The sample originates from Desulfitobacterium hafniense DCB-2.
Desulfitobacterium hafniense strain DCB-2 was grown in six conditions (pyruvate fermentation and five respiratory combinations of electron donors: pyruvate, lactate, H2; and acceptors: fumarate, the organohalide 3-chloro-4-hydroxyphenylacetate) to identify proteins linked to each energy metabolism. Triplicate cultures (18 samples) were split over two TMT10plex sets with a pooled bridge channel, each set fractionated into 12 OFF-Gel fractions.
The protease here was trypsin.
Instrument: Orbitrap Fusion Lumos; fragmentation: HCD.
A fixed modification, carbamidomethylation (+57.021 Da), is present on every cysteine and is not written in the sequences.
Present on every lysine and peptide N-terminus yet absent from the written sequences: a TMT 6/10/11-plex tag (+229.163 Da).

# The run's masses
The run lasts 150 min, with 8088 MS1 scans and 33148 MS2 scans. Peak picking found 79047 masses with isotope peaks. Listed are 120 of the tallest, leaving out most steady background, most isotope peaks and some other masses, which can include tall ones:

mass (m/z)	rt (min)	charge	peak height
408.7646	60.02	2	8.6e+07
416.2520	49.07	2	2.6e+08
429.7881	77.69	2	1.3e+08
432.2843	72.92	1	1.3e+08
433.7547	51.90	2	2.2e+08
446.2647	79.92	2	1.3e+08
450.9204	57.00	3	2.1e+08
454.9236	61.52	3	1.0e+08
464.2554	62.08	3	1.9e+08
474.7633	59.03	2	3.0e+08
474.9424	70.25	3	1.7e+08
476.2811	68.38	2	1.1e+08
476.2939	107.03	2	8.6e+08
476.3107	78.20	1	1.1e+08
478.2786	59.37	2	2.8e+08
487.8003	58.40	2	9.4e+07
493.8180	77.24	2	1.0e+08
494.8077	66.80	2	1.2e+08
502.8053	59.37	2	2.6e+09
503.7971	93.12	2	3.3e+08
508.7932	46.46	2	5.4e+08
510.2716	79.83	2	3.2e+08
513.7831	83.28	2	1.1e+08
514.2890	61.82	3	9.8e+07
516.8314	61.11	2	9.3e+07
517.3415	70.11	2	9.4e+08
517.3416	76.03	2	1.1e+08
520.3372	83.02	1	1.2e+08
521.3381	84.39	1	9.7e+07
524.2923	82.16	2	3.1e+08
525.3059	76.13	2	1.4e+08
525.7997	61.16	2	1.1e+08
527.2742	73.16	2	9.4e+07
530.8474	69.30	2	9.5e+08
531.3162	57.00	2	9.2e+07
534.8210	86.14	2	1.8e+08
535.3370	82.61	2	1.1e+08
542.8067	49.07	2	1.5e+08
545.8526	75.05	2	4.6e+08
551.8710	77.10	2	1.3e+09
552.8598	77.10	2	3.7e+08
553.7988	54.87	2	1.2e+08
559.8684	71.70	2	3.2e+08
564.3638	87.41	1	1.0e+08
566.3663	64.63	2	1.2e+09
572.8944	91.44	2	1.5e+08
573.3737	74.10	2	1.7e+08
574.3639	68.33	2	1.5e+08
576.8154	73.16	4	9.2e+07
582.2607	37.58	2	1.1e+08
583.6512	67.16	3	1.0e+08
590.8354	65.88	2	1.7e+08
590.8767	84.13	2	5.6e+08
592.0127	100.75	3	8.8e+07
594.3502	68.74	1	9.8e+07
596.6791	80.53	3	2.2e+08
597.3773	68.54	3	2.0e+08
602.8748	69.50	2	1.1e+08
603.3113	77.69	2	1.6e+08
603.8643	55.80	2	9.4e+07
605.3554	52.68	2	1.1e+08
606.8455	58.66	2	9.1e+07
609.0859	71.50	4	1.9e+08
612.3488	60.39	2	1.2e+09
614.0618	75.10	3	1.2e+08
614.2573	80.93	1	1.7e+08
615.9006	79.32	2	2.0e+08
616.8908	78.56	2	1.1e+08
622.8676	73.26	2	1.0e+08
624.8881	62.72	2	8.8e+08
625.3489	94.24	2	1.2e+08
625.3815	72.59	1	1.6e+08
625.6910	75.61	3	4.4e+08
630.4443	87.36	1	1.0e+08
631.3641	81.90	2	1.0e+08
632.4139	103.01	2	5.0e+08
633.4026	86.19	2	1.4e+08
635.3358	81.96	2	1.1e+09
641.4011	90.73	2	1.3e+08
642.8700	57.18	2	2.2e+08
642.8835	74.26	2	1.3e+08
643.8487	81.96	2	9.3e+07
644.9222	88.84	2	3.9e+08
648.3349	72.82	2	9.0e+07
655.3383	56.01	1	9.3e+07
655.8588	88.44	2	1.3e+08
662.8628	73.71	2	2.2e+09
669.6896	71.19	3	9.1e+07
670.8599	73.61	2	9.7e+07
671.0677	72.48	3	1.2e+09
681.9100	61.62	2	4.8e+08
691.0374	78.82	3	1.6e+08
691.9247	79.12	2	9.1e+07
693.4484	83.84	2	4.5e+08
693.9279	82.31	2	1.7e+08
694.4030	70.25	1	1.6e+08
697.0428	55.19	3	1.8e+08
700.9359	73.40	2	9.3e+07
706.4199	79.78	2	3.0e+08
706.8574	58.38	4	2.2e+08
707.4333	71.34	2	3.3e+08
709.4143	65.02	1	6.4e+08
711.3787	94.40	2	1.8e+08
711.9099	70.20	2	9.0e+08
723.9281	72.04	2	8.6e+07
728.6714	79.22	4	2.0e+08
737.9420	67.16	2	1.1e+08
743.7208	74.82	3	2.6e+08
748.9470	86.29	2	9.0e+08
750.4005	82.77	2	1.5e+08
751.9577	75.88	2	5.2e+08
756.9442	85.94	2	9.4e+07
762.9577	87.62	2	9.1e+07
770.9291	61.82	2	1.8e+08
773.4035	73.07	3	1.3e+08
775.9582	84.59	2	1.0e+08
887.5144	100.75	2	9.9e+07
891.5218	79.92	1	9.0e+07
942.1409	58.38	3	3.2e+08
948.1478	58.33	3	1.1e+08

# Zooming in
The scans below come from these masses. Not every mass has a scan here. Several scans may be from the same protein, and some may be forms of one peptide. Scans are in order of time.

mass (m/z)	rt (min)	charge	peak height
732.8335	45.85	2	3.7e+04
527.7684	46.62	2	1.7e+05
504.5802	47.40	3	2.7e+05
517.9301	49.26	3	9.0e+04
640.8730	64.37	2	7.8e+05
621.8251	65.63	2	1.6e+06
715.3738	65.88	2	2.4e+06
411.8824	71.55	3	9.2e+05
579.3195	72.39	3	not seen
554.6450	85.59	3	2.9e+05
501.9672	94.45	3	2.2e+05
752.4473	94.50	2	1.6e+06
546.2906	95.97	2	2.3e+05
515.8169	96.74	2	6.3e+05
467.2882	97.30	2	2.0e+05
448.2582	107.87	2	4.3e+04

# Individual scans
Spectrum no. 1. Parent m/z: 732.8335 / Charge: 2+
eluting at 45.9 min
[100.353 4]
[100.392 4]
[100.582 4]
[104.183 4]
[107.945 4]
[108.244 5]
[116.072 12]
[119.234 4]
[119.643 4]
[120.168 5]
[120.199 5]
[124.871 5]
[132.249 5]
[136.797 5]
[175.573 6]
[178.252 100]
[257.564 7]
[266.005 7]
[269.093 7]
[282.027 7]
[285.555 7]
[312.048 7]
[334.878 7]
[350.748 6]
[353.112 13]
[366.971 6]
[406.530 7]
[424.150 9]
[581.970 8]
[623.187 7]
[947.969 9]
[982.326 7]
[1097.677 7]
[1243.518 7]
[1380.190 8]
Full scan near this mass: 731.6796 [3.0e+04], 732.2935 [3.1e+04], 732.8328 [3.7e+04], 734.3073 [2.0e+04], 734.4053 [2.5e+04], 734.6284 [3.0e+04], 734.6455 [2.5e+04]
Matched peaks: none
Candidates: unassigned

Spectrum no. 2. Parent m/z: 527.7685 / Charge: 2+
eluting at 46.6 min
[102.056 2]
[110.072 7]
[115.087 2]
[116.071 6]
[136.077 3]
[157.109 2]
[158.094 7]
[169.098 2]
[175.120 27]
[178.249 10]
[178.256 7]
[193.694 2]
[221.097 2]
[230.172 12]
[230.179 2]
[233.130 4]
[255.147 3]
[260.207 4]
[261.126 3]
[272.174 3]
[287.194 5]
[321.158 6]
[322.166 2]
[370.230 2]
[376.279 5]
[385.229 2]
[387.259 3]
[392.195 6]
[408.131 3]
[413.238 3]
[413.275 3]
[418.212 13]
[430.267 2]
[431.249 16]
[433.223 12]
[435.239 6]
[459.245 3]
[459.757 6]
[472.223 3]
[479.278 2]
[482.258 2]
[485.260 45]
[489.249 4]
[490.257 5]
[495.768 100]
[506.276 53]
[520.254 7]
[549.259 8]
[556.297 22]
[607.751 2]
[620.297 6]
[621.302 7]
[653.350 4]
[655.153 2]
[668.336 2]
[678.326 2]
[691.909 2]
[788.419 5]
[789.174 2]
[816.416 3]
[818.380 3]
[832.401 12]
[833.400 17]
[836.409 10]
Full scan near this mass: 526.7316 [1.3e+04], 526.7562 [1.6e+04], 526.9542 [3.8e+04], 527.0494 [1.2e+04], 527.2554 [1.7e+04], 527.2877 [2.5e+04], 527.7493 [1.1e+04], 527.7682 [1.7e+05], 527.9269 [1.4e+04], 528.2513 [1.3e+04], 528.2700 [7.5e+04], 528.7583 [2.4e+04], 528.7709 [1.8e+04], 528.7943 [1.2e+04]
Matched peaks: {"y(1)": 175.120, "y(3)": 435.239, "y(4)": 506.276, "y(5)": 621.302, "b(1)": 287.194, "b(3)": 549.259, "b(4)": 620.297, "y(1)-H2O": 157.109, "y(1)-NH3": 158.094, "y(2)-NH3": 321.158, "y(3)-NH3": 418.212, "y(4)-NH3": 489.249, "b(2)-CH4SO": 370.230, "b(3)-CH4SO": 485.260, "b(4)-CH4SO": 556.297, "b(5)-CH4SO": 653.350, "b(6)-CH4SO": 816.416, "precursor-CH4SO^2": 495.768, "Imm-Y": 136.077, "tag ion": 230.172}
Candidates:
1) GM(ox)DAPYR	almost certain, 98%

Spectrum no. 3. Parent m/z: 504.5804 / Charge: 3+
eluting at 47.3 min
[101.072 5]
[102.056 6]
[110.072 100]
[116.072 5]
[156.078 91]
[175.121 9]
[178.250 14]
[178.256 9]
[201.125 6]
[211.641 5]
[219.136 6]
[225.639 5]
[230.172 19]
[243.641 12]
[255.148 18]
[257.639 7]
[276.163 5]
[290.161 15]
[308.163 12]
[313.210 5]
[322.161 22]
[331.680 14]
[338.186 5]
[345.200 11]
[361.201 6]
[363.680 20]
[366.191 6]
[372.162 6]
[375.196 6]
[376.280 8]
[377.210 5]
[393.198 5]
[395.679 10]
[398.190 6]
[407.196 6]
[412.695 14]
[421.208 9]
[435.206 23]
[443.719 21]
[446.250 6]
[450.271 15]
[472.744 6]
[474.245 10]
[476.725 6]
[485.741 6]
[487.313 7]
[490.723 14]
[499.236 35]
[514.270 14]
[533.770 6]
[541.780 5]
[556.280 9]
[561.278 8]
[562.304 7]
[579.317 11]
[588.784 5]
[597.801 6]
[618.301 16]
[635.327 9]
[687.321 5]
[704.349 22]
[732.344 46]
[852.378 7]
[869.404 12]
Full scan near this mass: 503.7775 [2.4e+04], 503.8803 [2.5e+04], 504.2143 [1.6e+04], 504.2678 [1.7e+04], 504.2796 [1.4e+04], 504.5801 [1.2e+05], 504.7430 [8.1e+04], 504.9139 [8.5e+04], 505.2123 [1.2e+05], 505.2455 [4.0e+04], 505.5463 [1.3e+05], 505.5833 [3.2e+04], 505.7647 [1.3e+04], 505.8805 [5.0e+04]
Matched peaks: {"y(1)": 156.078, "y(2)": 255.148, "b(1)": 345.200, "b(2)": 474.245, "b(3)": 561.278, "b(4)": 618.301, "b(5)": 732.344, "b(6)": 869.404, "b(6)^2": 435.206, "b(7)^2": 499.236, "y(3)-CH4SO": 338.186, "b(6)-NH3": 852.378, "b(7)-NH3^2": 490.723, "a(2)": 446.250, "a(5)": 704.349, "Imm-Q": 101.072, "Imm-E": 102.056, "Imm-H": 110.072, "tag ion": 230.172}
Candidates:
1) DESGNHQLM(ox)VH	almost certain, 99%

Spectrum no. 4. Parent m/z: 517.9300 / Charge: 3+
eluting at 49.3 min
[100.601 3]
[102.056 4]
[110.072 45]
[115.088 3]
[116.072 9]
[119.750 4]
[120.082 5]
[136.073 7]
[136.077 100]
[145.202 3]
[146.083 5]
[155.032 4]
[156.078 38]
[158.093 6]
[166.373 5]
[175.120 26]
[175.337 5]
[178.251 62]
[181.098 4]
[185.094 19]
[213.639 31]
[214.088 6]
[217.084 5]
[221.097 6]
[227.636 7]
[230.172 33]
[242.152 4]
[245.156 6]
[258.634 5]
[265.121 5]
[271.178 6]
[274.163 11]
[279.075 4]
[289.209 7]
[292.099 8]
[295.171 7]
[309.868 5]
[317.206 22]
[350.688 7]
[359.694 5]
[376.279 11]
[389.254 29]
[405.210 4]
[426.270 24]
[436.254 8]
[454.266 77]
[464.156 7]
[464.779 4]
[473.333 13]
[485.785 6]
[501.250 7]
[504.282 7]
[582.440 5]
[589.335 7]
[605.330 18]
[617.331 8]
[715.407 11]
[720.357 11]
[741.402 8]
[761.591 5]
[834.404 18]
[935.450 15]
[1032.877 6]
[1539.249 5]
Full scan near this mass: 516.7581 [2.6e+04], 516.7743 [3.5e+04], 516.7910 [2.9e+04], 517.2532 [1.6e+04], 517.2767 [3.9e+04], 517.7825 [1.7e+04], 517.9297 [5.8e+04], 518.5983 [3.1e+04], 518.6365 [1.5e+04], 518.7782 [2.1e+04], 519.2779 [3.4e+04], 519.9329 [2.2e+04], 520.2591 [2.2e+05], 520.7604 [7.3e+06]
Matched peaks: {"y(1)": 175.120, "y(3)": 389.254, "y(4)": 504.282, "y(5)": 605.330, "y(6)": 720.357, "y(7)": 834.404, "y(8)": 935.450, "b(1)": 317.206, "b(2)": 454.266, "b(2)^2": 227.636, "b(3)": 617.331, "b(4)^2": 359.694, "y(1)-NH3": 158.093, "y(2)-NH3": 271.178, "b(2)-H2O": 436.254, "b(4)-H2O^2": 350.688, "a(1)": 289.209, "a(2)": 426.270, "a(3)": 589.335, "DT internal": 217.084, "YT internal": 265.121, "Imm-H": 110.072, "Imm-Y": 136.077, "tag ion": 230.172}
Candidates:
1) SHYTNDTDTLR	almost certain, 99%

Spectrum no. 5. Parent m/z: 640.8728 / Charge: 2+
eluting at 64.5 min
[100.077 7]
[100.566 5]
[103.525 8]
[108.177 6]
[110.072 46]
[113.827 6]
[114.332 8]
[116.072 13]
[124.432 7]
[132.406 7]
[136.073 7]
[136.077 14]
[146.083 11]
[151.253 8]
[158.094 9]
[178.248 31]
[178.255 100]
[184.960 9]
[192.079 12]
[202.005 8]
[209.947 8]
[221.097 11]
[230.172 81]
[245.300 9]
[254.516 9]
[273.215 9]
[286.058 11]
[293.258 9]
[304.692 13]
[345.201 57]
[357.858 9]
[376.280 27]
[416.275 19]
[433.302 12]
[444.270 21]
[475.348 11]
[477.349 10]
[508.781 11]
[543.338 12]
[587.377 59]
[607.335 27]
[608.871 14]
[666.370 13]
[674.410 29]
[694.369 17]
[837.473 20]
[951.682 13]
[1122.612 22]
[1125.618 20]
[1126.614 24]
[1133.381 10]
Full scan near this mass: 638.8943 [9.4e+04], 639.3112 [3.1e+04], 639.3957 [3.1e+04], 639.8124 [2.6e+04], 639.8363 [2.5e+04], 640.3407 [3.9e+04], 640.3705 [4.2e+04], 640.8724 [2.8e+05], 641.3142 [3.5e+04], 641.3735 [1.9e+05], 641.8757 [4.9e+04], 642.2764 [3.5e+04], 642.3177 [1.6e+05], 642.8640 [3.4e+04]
Matched peaks: {"y(1)": 376.280, "y(2)": 433.302, "y(4)": 587.377, "y(5)": 674.410, "y(6)": 837.473, "b(1)": 345.201, "b(2)": 444.270, "b(3)": 607.335, "b(4)": 694.369, "a(2)": 416.275, "a(4)": 666.370, "Imm-Y": 136.077, "tag ion": 230.172}
Candidates:
1) DVYSPGGK	highly likely, 90%

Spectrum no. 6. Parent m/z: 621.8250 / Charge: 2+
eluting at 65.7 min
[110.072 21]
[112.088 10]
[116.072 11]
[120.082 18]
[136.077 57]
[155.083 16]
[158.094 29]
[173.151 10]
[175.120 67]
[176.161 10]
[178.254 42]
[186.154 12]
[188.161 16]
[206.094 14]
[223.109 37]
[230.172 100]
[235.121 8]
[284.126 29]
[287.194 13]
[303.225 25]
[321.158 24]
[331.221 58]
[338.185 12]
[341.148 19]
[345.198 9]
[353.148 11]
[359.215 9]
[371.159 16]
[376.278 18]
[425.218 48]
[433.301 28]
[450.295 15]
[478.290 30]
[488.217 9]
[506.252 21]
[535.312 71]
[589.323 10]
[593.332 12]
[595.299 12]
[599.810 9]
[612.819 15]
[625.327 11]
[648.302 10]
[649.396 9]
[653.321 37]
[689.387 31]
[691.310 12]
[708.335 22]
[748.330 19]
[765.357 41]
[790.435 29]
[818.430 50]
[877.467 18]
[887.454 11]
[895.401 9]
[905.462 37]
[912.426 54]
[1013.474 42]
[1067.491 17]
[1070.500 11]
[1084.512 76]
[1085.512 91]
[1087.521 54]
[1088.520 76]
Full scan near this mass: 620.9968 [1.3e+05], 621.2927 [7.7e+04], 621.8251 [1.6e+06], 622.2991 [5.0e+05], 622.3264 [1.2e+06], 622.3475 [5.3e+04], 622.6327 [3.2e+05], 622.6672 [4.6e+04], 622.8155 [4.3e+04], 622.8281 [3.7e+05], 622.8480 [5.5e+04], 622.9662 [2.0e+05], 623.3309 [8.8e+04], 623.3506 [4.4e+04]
Matched peaks: {"y(1)": 175.120, "y(2)": 338.185, "y(3)": 425.218, "y(6)": 708.335, "y(7)": 765.357, "y(8)": 912.426, "b(1)": 331.221, "b(2)": 478.290, "b(3)": 535.312, "b(5)": 689.387, "b(6)": 818.430, "b(7)": 905.462, "y(1)-NH3": 158.094, "y(2)-NH3": 321.158, "y(6)-NH3": 691.310, "y(7)-NH3": 748.330, "y(8)-NH3": 895.401, "b(7)-H2O": 887.454, "a(1)": 303.225, "a(2)": 450.295, "a(6)": 790.435, "a(7)": 877.467, "precursor-H2O^2": 612.819, "GP internal": 155.083, "PGE internal": 284.126, "GPGE internal": 341.148, "PGES internal": 371.159, "Imm-R-NH3": 112.088, "Imm-F": 120.082, "Imm-Y": 136.077, "tag ion": 230.172}
Candidates:
1) TFGPGESYR	almost certain, 99%

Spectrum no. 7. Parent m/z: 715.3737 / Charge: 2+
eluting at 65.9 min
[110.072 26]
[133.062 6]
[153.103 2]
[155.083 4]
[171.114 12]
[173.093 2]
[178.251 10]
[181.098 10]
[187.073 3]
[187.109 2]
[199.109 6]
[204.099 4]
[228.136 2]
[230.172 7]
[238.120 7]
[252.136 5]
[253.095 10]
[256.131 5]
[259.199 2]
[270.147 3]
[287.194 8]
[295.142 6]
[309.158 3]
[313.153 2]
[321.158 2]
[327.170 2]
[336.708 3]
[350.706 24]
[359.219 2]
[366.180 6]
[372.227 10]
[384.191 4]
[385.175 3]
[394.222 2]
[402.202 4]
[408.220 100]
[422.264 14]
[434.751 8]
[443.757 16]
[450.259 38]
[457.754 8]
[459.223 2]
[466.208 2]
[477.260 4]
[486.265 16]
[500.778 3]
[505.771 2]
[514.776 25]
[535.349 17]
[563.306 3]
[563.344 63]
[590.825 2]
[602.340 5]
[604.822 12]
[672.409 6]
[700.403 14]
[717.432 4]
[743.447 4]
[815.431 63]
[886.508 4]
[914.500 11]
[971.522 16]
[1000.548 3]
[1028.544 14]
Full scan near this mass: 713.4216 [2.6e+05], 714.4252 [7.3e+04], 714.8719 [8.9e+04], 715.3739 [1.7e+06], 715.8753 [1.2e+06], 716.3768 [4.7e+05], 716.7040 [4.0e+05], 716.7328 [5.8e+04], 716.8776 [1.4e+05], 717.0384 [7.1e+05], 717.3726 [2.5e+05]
Matched peaks: {"y(1)": 133.062, "y(2)": 204.099, "y(4)": 402.202, "y(5)": 459.223, "b(1)": 287.194, "b(2)": 450.259, "b(3)": 563.344, "b(4)": 700.403, "b(5)": 815.431, "b(6)": 914.500, "b(6)^2": 457.754, "b(7)": 971.522, "b(7)^2": 486.265, "b(8)": 1028.544, "b(8)^2": 514.776, "b(9)^2": 563.306, "y(2)-NH3": 187.073, "y(4)-H2O": 384.191, "y(4)-NH3": 385.175, "b(7)-H2O^2": 477.260, "b(8)-H2O^2": 505.771, "b(10)-H2O^2": 604.822, "a(1)": 259.199, "a(2)": 422.264, "a(3)": 535.349, "a(4)": 672.409, "a(6)": 886.508, "a(8)": 1000.548, "GP internal": 155.083, "PT-CO internal": 171.114, "TA internal": 173.093, "PT-H2O internal": 181.098, "PT internal": 199.109, "GPT-H2O internal": 238.120, "PTA-H2O internal": 252.136, "HD internal": 253.095, "GPT internal": 256.131, "PTA internal": 270.147, "GGPT internal": 313.153, "GPTA internal": 327.170, "IHD internal": 366.180, "Imm-H": 110.072, "tag ion": 230.172}
Candidates:
1) GYIHDVGGPTAN	almost certain, 99%

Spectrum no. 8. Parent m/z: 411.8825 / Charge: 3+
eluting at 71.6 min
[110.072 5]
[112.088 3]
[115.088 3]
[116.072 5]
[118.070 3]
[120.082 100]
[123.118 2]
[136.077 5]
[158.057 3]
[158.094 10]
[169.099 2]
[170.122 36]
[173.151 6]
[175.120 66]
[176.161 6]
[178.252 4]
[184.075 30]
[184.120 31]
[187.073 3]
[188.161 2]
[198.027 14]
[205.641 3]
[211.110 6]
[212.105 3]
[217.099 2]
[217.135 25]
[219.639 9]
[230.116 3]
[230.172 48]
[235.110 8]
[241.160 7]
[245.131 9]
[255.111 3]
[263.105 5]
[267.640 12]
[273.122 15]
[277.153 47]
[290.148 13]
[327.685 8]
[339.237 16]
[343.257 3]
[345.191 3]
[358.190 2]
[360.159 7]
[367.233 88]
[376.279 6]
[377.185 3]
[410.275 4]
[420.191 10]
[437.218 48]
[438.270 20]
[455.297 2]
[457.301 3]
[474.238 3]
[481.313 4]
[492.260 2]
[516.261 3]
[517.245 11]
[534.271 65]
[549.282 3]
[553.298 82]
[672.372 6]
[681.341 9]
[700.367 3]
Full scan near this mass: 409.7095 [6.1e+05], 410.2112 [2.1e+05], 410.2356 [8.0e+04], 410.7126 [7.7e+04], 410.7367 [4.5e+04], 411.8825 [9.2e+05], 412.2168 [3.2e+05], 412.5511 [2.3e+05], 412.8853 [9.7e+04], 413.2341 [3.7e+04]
Matched peaks: {"y(1)": 175.120, "y(2)": 290.148, "y(3)": 437.218, "y(4)": 534.271, "y(4)^2": 267.640, "y(5)": 681.341, "b(1)": 367.233, "b(1)^2": 184.120, "b(2)": 438.270, "b(2)^2": 219.639, "b(3)": 553.298, "b(3)^2": 277.153, "b(4)": 700.367, "y(1)-NH3": 158.094, "y(2)-NH3": 273.122, "y(3)-NH3": 420.191, "y(4)-H2O": 516.261, "y(4)-NH3": 517.245, "a(1)": 339.237, "a(2)": 410.275, "a(4)": 672.372, "AD internal": 187.073, "FP-CO internal": 217.135, "DF-CO internal": 235.110, "FP internal": 245.131, "DF internal": 263.105, "DFP internal": 360.159, "Imm-H": 110.072, "Imm-R-NH3": 112.088, "Imm-F": 120.082, "tag ion": 230.172}
Candidates:
1) HADFPFDR	almost certain, 99%

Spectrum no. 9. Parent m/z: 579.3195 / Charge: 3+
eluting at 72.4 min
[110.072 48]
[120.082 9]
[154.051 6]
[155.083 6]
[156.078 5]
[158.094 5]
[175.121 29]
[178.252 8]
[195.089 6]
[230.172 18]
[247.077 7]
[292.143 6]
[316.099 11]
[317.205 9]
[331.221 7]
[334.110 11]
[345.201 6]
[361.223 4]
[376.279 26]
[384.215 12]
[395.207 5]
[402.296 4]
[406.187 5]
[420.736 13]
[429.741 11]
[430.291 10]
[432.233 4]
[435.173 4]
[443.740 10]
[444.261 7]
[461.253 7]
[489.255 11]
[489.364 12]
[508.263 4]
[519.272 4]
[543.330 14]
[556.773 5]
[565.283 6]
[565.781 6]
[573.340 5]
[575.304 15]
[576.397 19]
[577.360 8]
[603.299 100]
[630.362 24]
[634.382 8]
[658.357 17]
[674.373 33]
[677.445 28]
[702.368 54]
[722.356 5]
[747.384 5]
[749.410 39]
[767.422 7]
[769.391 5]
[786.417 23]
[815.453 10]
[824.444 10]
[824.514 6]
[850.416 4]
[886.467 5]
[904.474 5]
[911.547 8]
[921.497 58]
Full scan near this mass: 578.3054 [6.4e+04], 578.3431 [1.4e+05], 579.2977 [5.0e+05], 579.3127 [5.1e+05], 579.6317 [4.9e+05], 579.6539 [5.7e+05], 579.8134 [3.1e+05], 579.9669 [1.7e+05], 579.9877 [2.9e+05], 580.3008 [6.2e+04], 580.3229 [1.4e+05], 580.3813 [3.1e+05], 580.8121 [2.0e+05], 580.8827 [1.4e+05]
Matched peaks: {"y(1)": 175.121, "y(5)": 573.340, "y(6)": 630.362, "y(7)": 767.422, "y(7)^2": 384.215, "y(8)": 824.444, "y(9)": 921.497, "y(9)^2": 461.253, "b(1)": 345.201, "b(2)": 432.233, "b(3)": 489.255, "b(4)": 603.299, "b(5)": 702.368, "b(6)": 815.453, "y(1)-NH3": 158.094, "y(7)-H2O": 749.410, "y(9)-NH3": 904.474, "b(12)-H2O^2": 658.357, "a(1)": 317.205, "a(4)": 575.304, "a(5)": 674.373, "PG internal": 155.083, "GH internal": 195.089, "PGH internal": 292.143, "PGHGG internal": 406.187, "PGHGGI internal": 519.272, "Imm-H": 110.072, "tag ion": 230.172}
Candidates:
1) DSGNVIPGHGGILDR	almost certain, 99%

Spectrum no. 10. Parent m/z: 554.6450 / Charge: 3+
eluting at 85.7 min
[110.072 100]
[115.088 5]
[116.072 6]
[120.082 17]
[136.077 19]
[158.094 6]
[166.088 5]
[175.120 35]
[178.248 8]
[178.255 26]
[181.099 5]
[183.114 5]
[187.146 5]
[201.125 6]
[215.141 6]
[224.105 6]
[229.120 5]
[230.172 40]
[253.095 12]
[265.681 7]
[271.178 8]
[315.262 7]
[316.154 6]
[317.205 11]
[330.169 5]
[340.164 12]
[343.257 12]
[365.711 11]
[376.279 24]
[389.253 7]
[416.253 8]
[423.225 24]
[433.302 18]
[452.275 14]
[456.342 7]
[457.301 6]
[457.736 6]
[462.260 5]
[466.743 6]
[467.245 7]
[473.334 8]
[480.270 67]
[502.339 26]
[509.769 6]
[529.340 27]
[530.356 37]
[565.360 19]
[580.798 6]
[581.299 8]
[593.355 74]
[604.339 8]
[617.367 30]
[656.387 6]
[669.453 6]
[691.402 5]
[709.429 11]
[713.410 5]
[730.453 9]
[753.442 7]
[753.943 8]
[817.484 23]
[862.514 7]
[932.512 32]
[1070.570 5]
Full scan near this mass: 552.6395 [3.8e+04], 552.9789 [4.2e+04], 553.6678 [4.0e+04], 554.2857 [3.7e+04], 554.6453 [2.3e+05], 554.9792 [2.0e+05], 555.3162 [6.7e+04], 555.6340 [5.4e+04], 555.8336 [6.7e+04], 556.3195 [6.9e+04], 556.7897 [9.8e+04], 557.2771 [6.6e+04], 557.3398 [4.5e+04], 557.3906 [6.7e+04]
Matched peaks: {"y(1)": 175.120, "y(3)": 389.253, "y(4)": 502.339, "y(5)": 617.367, "y(6)": 730.453, "y(7)": 817.484, "y(8)": 932.512, "b(1)": 317.205, "b(2)": 480.270, "b(3)": 593.355, "b(4)^2": 365.711, "b(5)^2": 423.225, "b(6)^2": 466.743, "b(8)^2": 580.798, "y(1)-NH3": 158.094, "y(2)-NH3": 271.178, "b(2)-H2O": 462.260, "b(6)-H2O^2": 457.736, "a(2)": 452.275, "a(3)": 565.360, "SI-H2O internal": 183.114, "LT-CO internal": 187.146, "SI internal": 201.125, "LT internal": 215.141, "ID internal": 229.120, "HD internal": 253.095, "DSI internal": 316.154, "DLT internal": 330.169, "Imm-H": 110.072, "Imm-Y": 136.077, "tag ion": 230.172, "b(6)^2 iso1": 467.245, "b(8)^2 iso1": 581.299}
Candidates:
1) SYLHDSIDLTIR	almost certain, 99%

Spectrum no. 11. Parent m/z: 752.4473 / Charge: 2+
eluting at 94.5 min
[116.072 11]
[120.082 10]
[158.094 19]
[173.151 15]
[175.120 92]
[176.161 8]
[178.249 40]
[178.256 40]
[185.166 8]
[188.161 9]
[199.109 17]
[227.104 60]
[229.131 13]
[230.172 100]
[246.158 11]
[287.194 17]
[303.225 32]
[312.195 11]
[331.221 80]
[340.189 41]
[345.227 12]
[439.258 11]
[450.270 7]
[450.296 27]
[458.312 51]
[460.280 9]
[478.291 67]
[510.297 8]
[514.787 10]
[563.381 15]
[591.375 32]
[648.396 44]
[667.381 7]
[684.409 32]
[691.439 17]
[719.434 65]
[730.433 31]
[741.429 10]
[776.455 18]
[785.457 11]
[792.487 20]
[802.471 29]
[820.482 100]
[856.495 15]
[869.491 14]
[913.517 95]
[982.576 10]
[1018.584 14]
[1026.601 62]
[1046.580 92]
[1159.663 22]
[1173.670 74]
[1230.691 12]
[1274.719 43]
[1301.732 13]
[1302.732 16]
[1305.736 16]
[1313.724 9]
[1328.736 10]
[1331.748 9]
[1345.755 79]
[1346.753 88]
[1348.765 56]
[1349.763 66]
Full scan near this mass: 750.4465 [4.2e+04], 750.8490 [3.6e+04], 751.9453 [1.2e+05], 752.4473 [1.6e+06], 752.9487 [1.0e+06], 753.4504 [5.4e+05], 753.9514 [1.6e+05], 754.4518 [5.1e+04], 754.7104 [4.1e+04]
Matched peaks: {"y(1)": 175.120, "y(2)": 246.158, "y(3)": 345.227, "y(4)": 458.312, "y(6)": 684.409, "y(7)": 785.457, "y(8)": 856.495, "y(9)": 913.517, "y(10)": 1026.601, "y(11)": 1173.670, "b(1)": 331.221, "b(2)": 478.291, "b(3)": 591.375, "b(4)": 648.396, "b(5)": 719.434, "b(6)": 820.482, "b(8)": 1046.580, "b(9)": 1159.663, "y(1)-NH3": 158.094, "y(2)-NH3": 229.131, "y(6)-NH3": 667.381, "b(2)-H2O": 460.280, "b(6)-H2O": 802.471, "a(1)": 303.225, "a(2)": 450.296, "a(3)": 563.381, "a(5)": 691.439, "a(6)": 792.487, "a(8)": 1018.584, "TP internal": 199.109, "PE internal": 227.104, "PEI internal": 340.189, "PEIV internal": 439.258, "PEIVA internal": 510.297, "Imm-F": 120.082, "tag ion": 230.172}
Candidates:
1) TFLGATPEIVAR	almost certain, 99%

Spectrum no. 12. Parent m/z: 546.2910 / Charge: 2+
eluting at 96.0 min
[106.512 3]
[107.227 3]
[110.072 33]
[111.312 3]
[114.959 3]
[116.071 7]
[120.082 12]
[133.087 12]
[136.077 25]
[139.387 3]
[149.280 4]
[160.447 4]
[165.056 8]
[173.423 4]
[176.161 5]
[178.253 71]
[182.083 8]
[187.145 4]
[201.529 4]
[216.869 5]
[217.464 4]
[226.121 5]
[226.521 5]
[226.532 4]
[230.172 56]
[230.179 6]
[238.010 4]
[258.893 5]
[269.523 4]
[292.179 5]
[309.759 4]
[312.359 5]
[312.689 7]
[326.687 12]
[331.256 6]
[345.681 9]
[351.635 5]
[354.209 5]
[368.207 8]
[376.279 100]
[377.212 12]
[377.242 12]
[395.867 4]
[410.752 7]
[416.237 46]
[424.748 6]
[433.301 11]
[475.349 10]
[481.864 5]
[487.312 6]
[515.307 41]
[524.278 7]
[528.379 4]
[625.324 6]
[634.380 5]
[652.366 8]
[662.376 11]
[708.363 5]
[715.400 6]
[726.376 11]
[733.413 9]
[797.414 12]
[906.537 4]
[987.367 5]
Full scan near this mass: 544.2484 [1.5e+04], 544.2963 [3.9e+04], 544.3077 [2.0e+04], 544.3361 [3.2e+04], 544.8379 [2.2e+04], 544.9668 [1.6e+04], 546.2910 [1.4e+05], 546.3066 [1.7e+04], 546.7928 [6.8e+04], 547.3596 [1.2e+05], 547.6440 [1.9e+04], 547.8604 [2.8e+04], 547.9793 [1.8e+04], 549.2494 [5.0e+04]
Matched peaks: {"y(1)": 182.083, "b(1)": 377.242, "b(2)": 524.278, "b(3)": 625.324, "b(4)": 726.376, "b(5)": 797.414, "b(4)-CH4SO": 662.376, "b(4)-H2O": 708.363, "b(5)-CH4SO": 733.413, "Imm-F": 120.082, "Imm-Y": 136.077, "tag ion": 230.172}
Candidates:
1) FM(ox)TTALY	more likely than not, 80%
2) something else	less likely, 20%

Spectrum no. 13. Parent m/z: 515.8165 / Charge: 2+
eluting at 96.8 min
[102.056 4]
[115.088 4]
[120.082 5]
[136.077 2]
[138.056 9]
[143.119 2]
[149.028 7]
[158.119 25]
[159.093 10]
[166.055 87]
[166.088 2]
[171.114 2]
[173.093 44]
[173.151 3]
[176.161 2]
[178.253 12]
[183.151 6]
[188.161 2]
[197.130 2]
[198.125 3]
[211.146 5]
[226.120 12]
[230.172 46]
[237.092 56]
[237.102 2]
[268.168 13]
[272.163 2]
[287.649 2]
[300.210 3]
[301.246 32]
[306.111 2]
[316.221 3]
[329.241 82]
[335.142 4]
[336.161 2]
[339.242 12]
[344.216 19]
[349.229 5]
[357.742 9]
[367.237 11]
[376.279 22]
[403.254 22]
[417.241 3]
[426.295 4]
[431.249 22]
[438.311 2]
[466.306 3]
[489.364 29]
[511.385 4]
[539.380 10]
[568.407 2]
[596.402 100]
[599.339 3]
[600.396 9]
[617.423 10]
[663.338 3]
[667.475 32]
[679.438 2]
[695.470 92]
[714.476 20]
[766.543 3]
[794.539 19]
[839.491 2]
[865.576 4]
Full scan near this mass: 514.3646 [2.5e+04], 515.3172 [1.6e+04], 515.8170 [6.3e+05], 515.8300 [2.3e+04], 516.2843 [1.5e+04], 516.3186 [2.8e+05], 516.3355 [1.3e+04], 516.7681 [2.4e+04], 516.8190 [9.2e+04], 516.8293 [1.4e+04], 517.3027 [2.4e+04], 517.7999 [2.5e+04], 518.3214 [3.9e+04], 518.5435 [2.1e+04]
Matched peaks: {"y(1)": 166.055, "y(2)": 237.092, "y(3)": 336.161, "b(1)": 329.241, "b(2)": 426.295, "b(3)": 539.380, "b(4)": 596.402, "b(5)": 695.470, "b(6)": 794.539, "b(7)": 865.576, "y(1)-CH4SO": 102.056, "y(2)-CH4SO": 173.093, "y(3)-CH4SO": 272.163, "a(1)": 301.246, "a(3)": 511.385, "a(4)": 568.407, "a(5)": 667.475, "a(6)": 766.543, "LG-CO internal": 143.119, "LG internal": 171.114, "PL-CO internal": 183.151, "PL internal": 211.146, "PLG internal": 268.168, "PLGV internal": 367.237, "PLGVV internal": 466.306, "tag ion": 230.172}
Candidates:
1) VPLGVVAM(ox)	almost certain, 99%

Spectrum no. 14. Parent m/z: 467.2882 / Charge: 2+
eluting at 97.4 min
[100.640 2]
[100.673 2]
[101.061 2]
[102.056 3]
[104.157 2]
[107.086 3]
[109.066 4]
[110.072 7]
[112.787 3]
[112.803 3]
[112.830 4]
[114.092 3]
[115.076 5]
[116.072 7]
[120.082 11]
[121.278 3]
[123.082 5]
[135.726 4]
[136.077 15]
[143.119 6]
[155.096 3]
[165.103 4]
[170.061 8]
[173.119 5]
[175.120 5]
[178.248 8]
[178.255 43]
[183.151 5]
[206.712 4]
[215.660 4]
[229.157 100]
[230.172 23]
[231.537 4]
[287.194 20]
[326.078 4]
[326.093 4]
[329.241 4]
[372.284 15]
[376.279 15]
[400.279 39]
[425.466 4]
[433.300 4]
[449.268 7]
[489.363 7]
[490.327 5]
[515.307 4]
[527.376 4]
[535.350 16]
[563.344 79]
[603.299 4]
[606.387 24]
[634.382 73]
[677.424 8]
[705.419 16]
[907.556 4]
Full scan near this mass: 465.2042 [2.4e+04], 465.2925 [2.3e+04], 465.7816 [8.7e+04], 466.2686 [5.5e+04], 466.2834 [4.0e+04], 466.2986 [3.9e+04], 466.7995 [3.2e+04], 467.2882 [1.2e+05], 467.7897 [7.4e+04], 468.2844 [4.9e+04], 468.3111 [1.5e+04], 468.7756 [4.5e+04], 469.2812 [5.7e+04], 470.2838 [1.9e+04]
Matched peaks: {"y(2)": 229.157, "b(1)": 287.194, "b(2)": 400.279, "b(3)": 563.344, "b(4)": 634.382, "b(5)": 705.419, "y(1)-H2O": 114.092, "a(2)": 372.284, "a(3)": 535.350, "a(4)": 606.387, "a(5)": 677.424, "Imm-Y": 136.077, "tag ion": 230.172}
Candidates:
1) GLYAAPL	highly likely, 85%
2) something else	less likely, 15%

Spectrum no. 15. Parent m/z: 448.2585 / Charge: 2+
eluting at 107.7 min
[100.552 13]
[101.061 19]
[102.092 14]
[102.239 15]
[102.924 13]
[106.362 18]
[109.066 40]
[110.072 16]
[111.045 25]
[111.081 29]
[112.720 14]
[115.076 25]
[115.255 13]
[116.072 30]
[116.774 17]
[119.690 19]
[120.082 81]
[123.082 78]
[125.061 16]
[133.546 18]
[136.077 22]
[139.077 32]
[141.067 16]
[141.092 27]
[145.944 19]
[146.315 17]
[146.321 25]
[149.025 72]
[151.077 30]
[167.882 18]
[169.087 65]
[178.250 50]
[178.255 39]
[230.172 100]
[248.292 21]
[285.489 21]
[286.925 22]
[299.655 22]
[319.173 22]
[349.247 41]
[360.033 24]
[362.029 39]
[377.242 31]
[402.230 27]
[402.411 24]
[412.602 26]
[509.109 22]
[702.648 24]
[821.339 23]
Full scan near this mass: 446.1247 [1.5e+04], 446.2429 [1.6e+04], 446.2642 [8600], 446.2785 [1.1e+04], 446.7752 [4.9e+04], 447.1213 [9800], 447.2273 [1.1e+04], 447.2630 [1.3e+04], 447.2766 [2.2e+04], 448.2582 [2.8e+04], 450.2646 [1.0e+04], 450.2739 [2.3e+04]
Matched peaks: none
Candidates: no peptide assigned

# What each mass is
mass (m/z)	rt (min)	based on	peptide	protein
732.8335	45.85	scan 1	not assigned	-
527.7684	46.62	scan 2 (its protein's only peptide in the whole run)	GM(ox)DAPYR	Uncharacterized protein (B8FVP1) (rests on one peptide)
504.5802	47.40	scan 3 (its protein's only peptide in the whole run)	DESGNHQLM(ox)VH	DEAD/H associated domain protein (B8FP99) (rests on one peptide)
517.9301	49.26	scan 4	SHYTNDTDTLR	ABC transporter related (B8FSR6)
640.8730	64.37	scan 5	DVYSPGGK	Radical SAM domain protein (B8G088)
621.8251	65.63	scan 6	TFGPGESYR	isochorismate synthase (B8FTY7)
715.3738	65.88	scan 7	GYIHDVGGPTAN	Radical SAM domain protein (B8G088)
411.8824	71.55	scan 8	HADFPFDR	Transcriptional regulator, CdaR (B8FUX3)
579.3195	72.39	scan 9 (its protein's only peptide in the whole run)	DSGNVIPGHGGILDR	Phosphatidate cytidylyltransferase (B8FR33) (rests on one peptide)
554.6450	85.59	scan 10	SYLHDSIDLTIR	Transcriptional regulator, CdaR (B8FUX3)
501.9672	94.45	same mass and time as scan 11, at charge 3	TFLGATPEIVAR	isochorismate synthase (B8FTY7)
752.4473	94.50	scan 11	TFLGATPEIVAR	isochorismate synthase (B8FTY7)
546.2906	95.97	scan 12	FM(ox)TTALY (uncertain)	NADH:flavin oxidoreductase/NADH oxidase (B8FPP1), if the peptide is right
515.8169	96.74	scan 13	VPLGVVAM(ox)	proA
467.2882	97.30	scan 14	GLYAAPL	isochorismate synthase (B8FTY7)
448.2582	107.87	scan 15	not assigned	-

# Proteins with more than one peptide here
- Scans 5 and 7: 2 peptides of Radical SAM domain protein (Dhaf_3126, B8G088). These scans cover residues 105-112 and 351-362 of its 642 residues.
- Scans 6, 11 and 14: 3 peptides of isochorismate synthase (Dhaf_0469, B8FTY7). These scans cover residues 45-53, 190-201 and 323-329 of its 386 residues.
- Scans 8 and 10: 2 peptides of Transcriptional regulator, CdaR (Dhaf_0552, B8FUX3). These scans cover residues 19-30 and 343-350 of its 513 residues.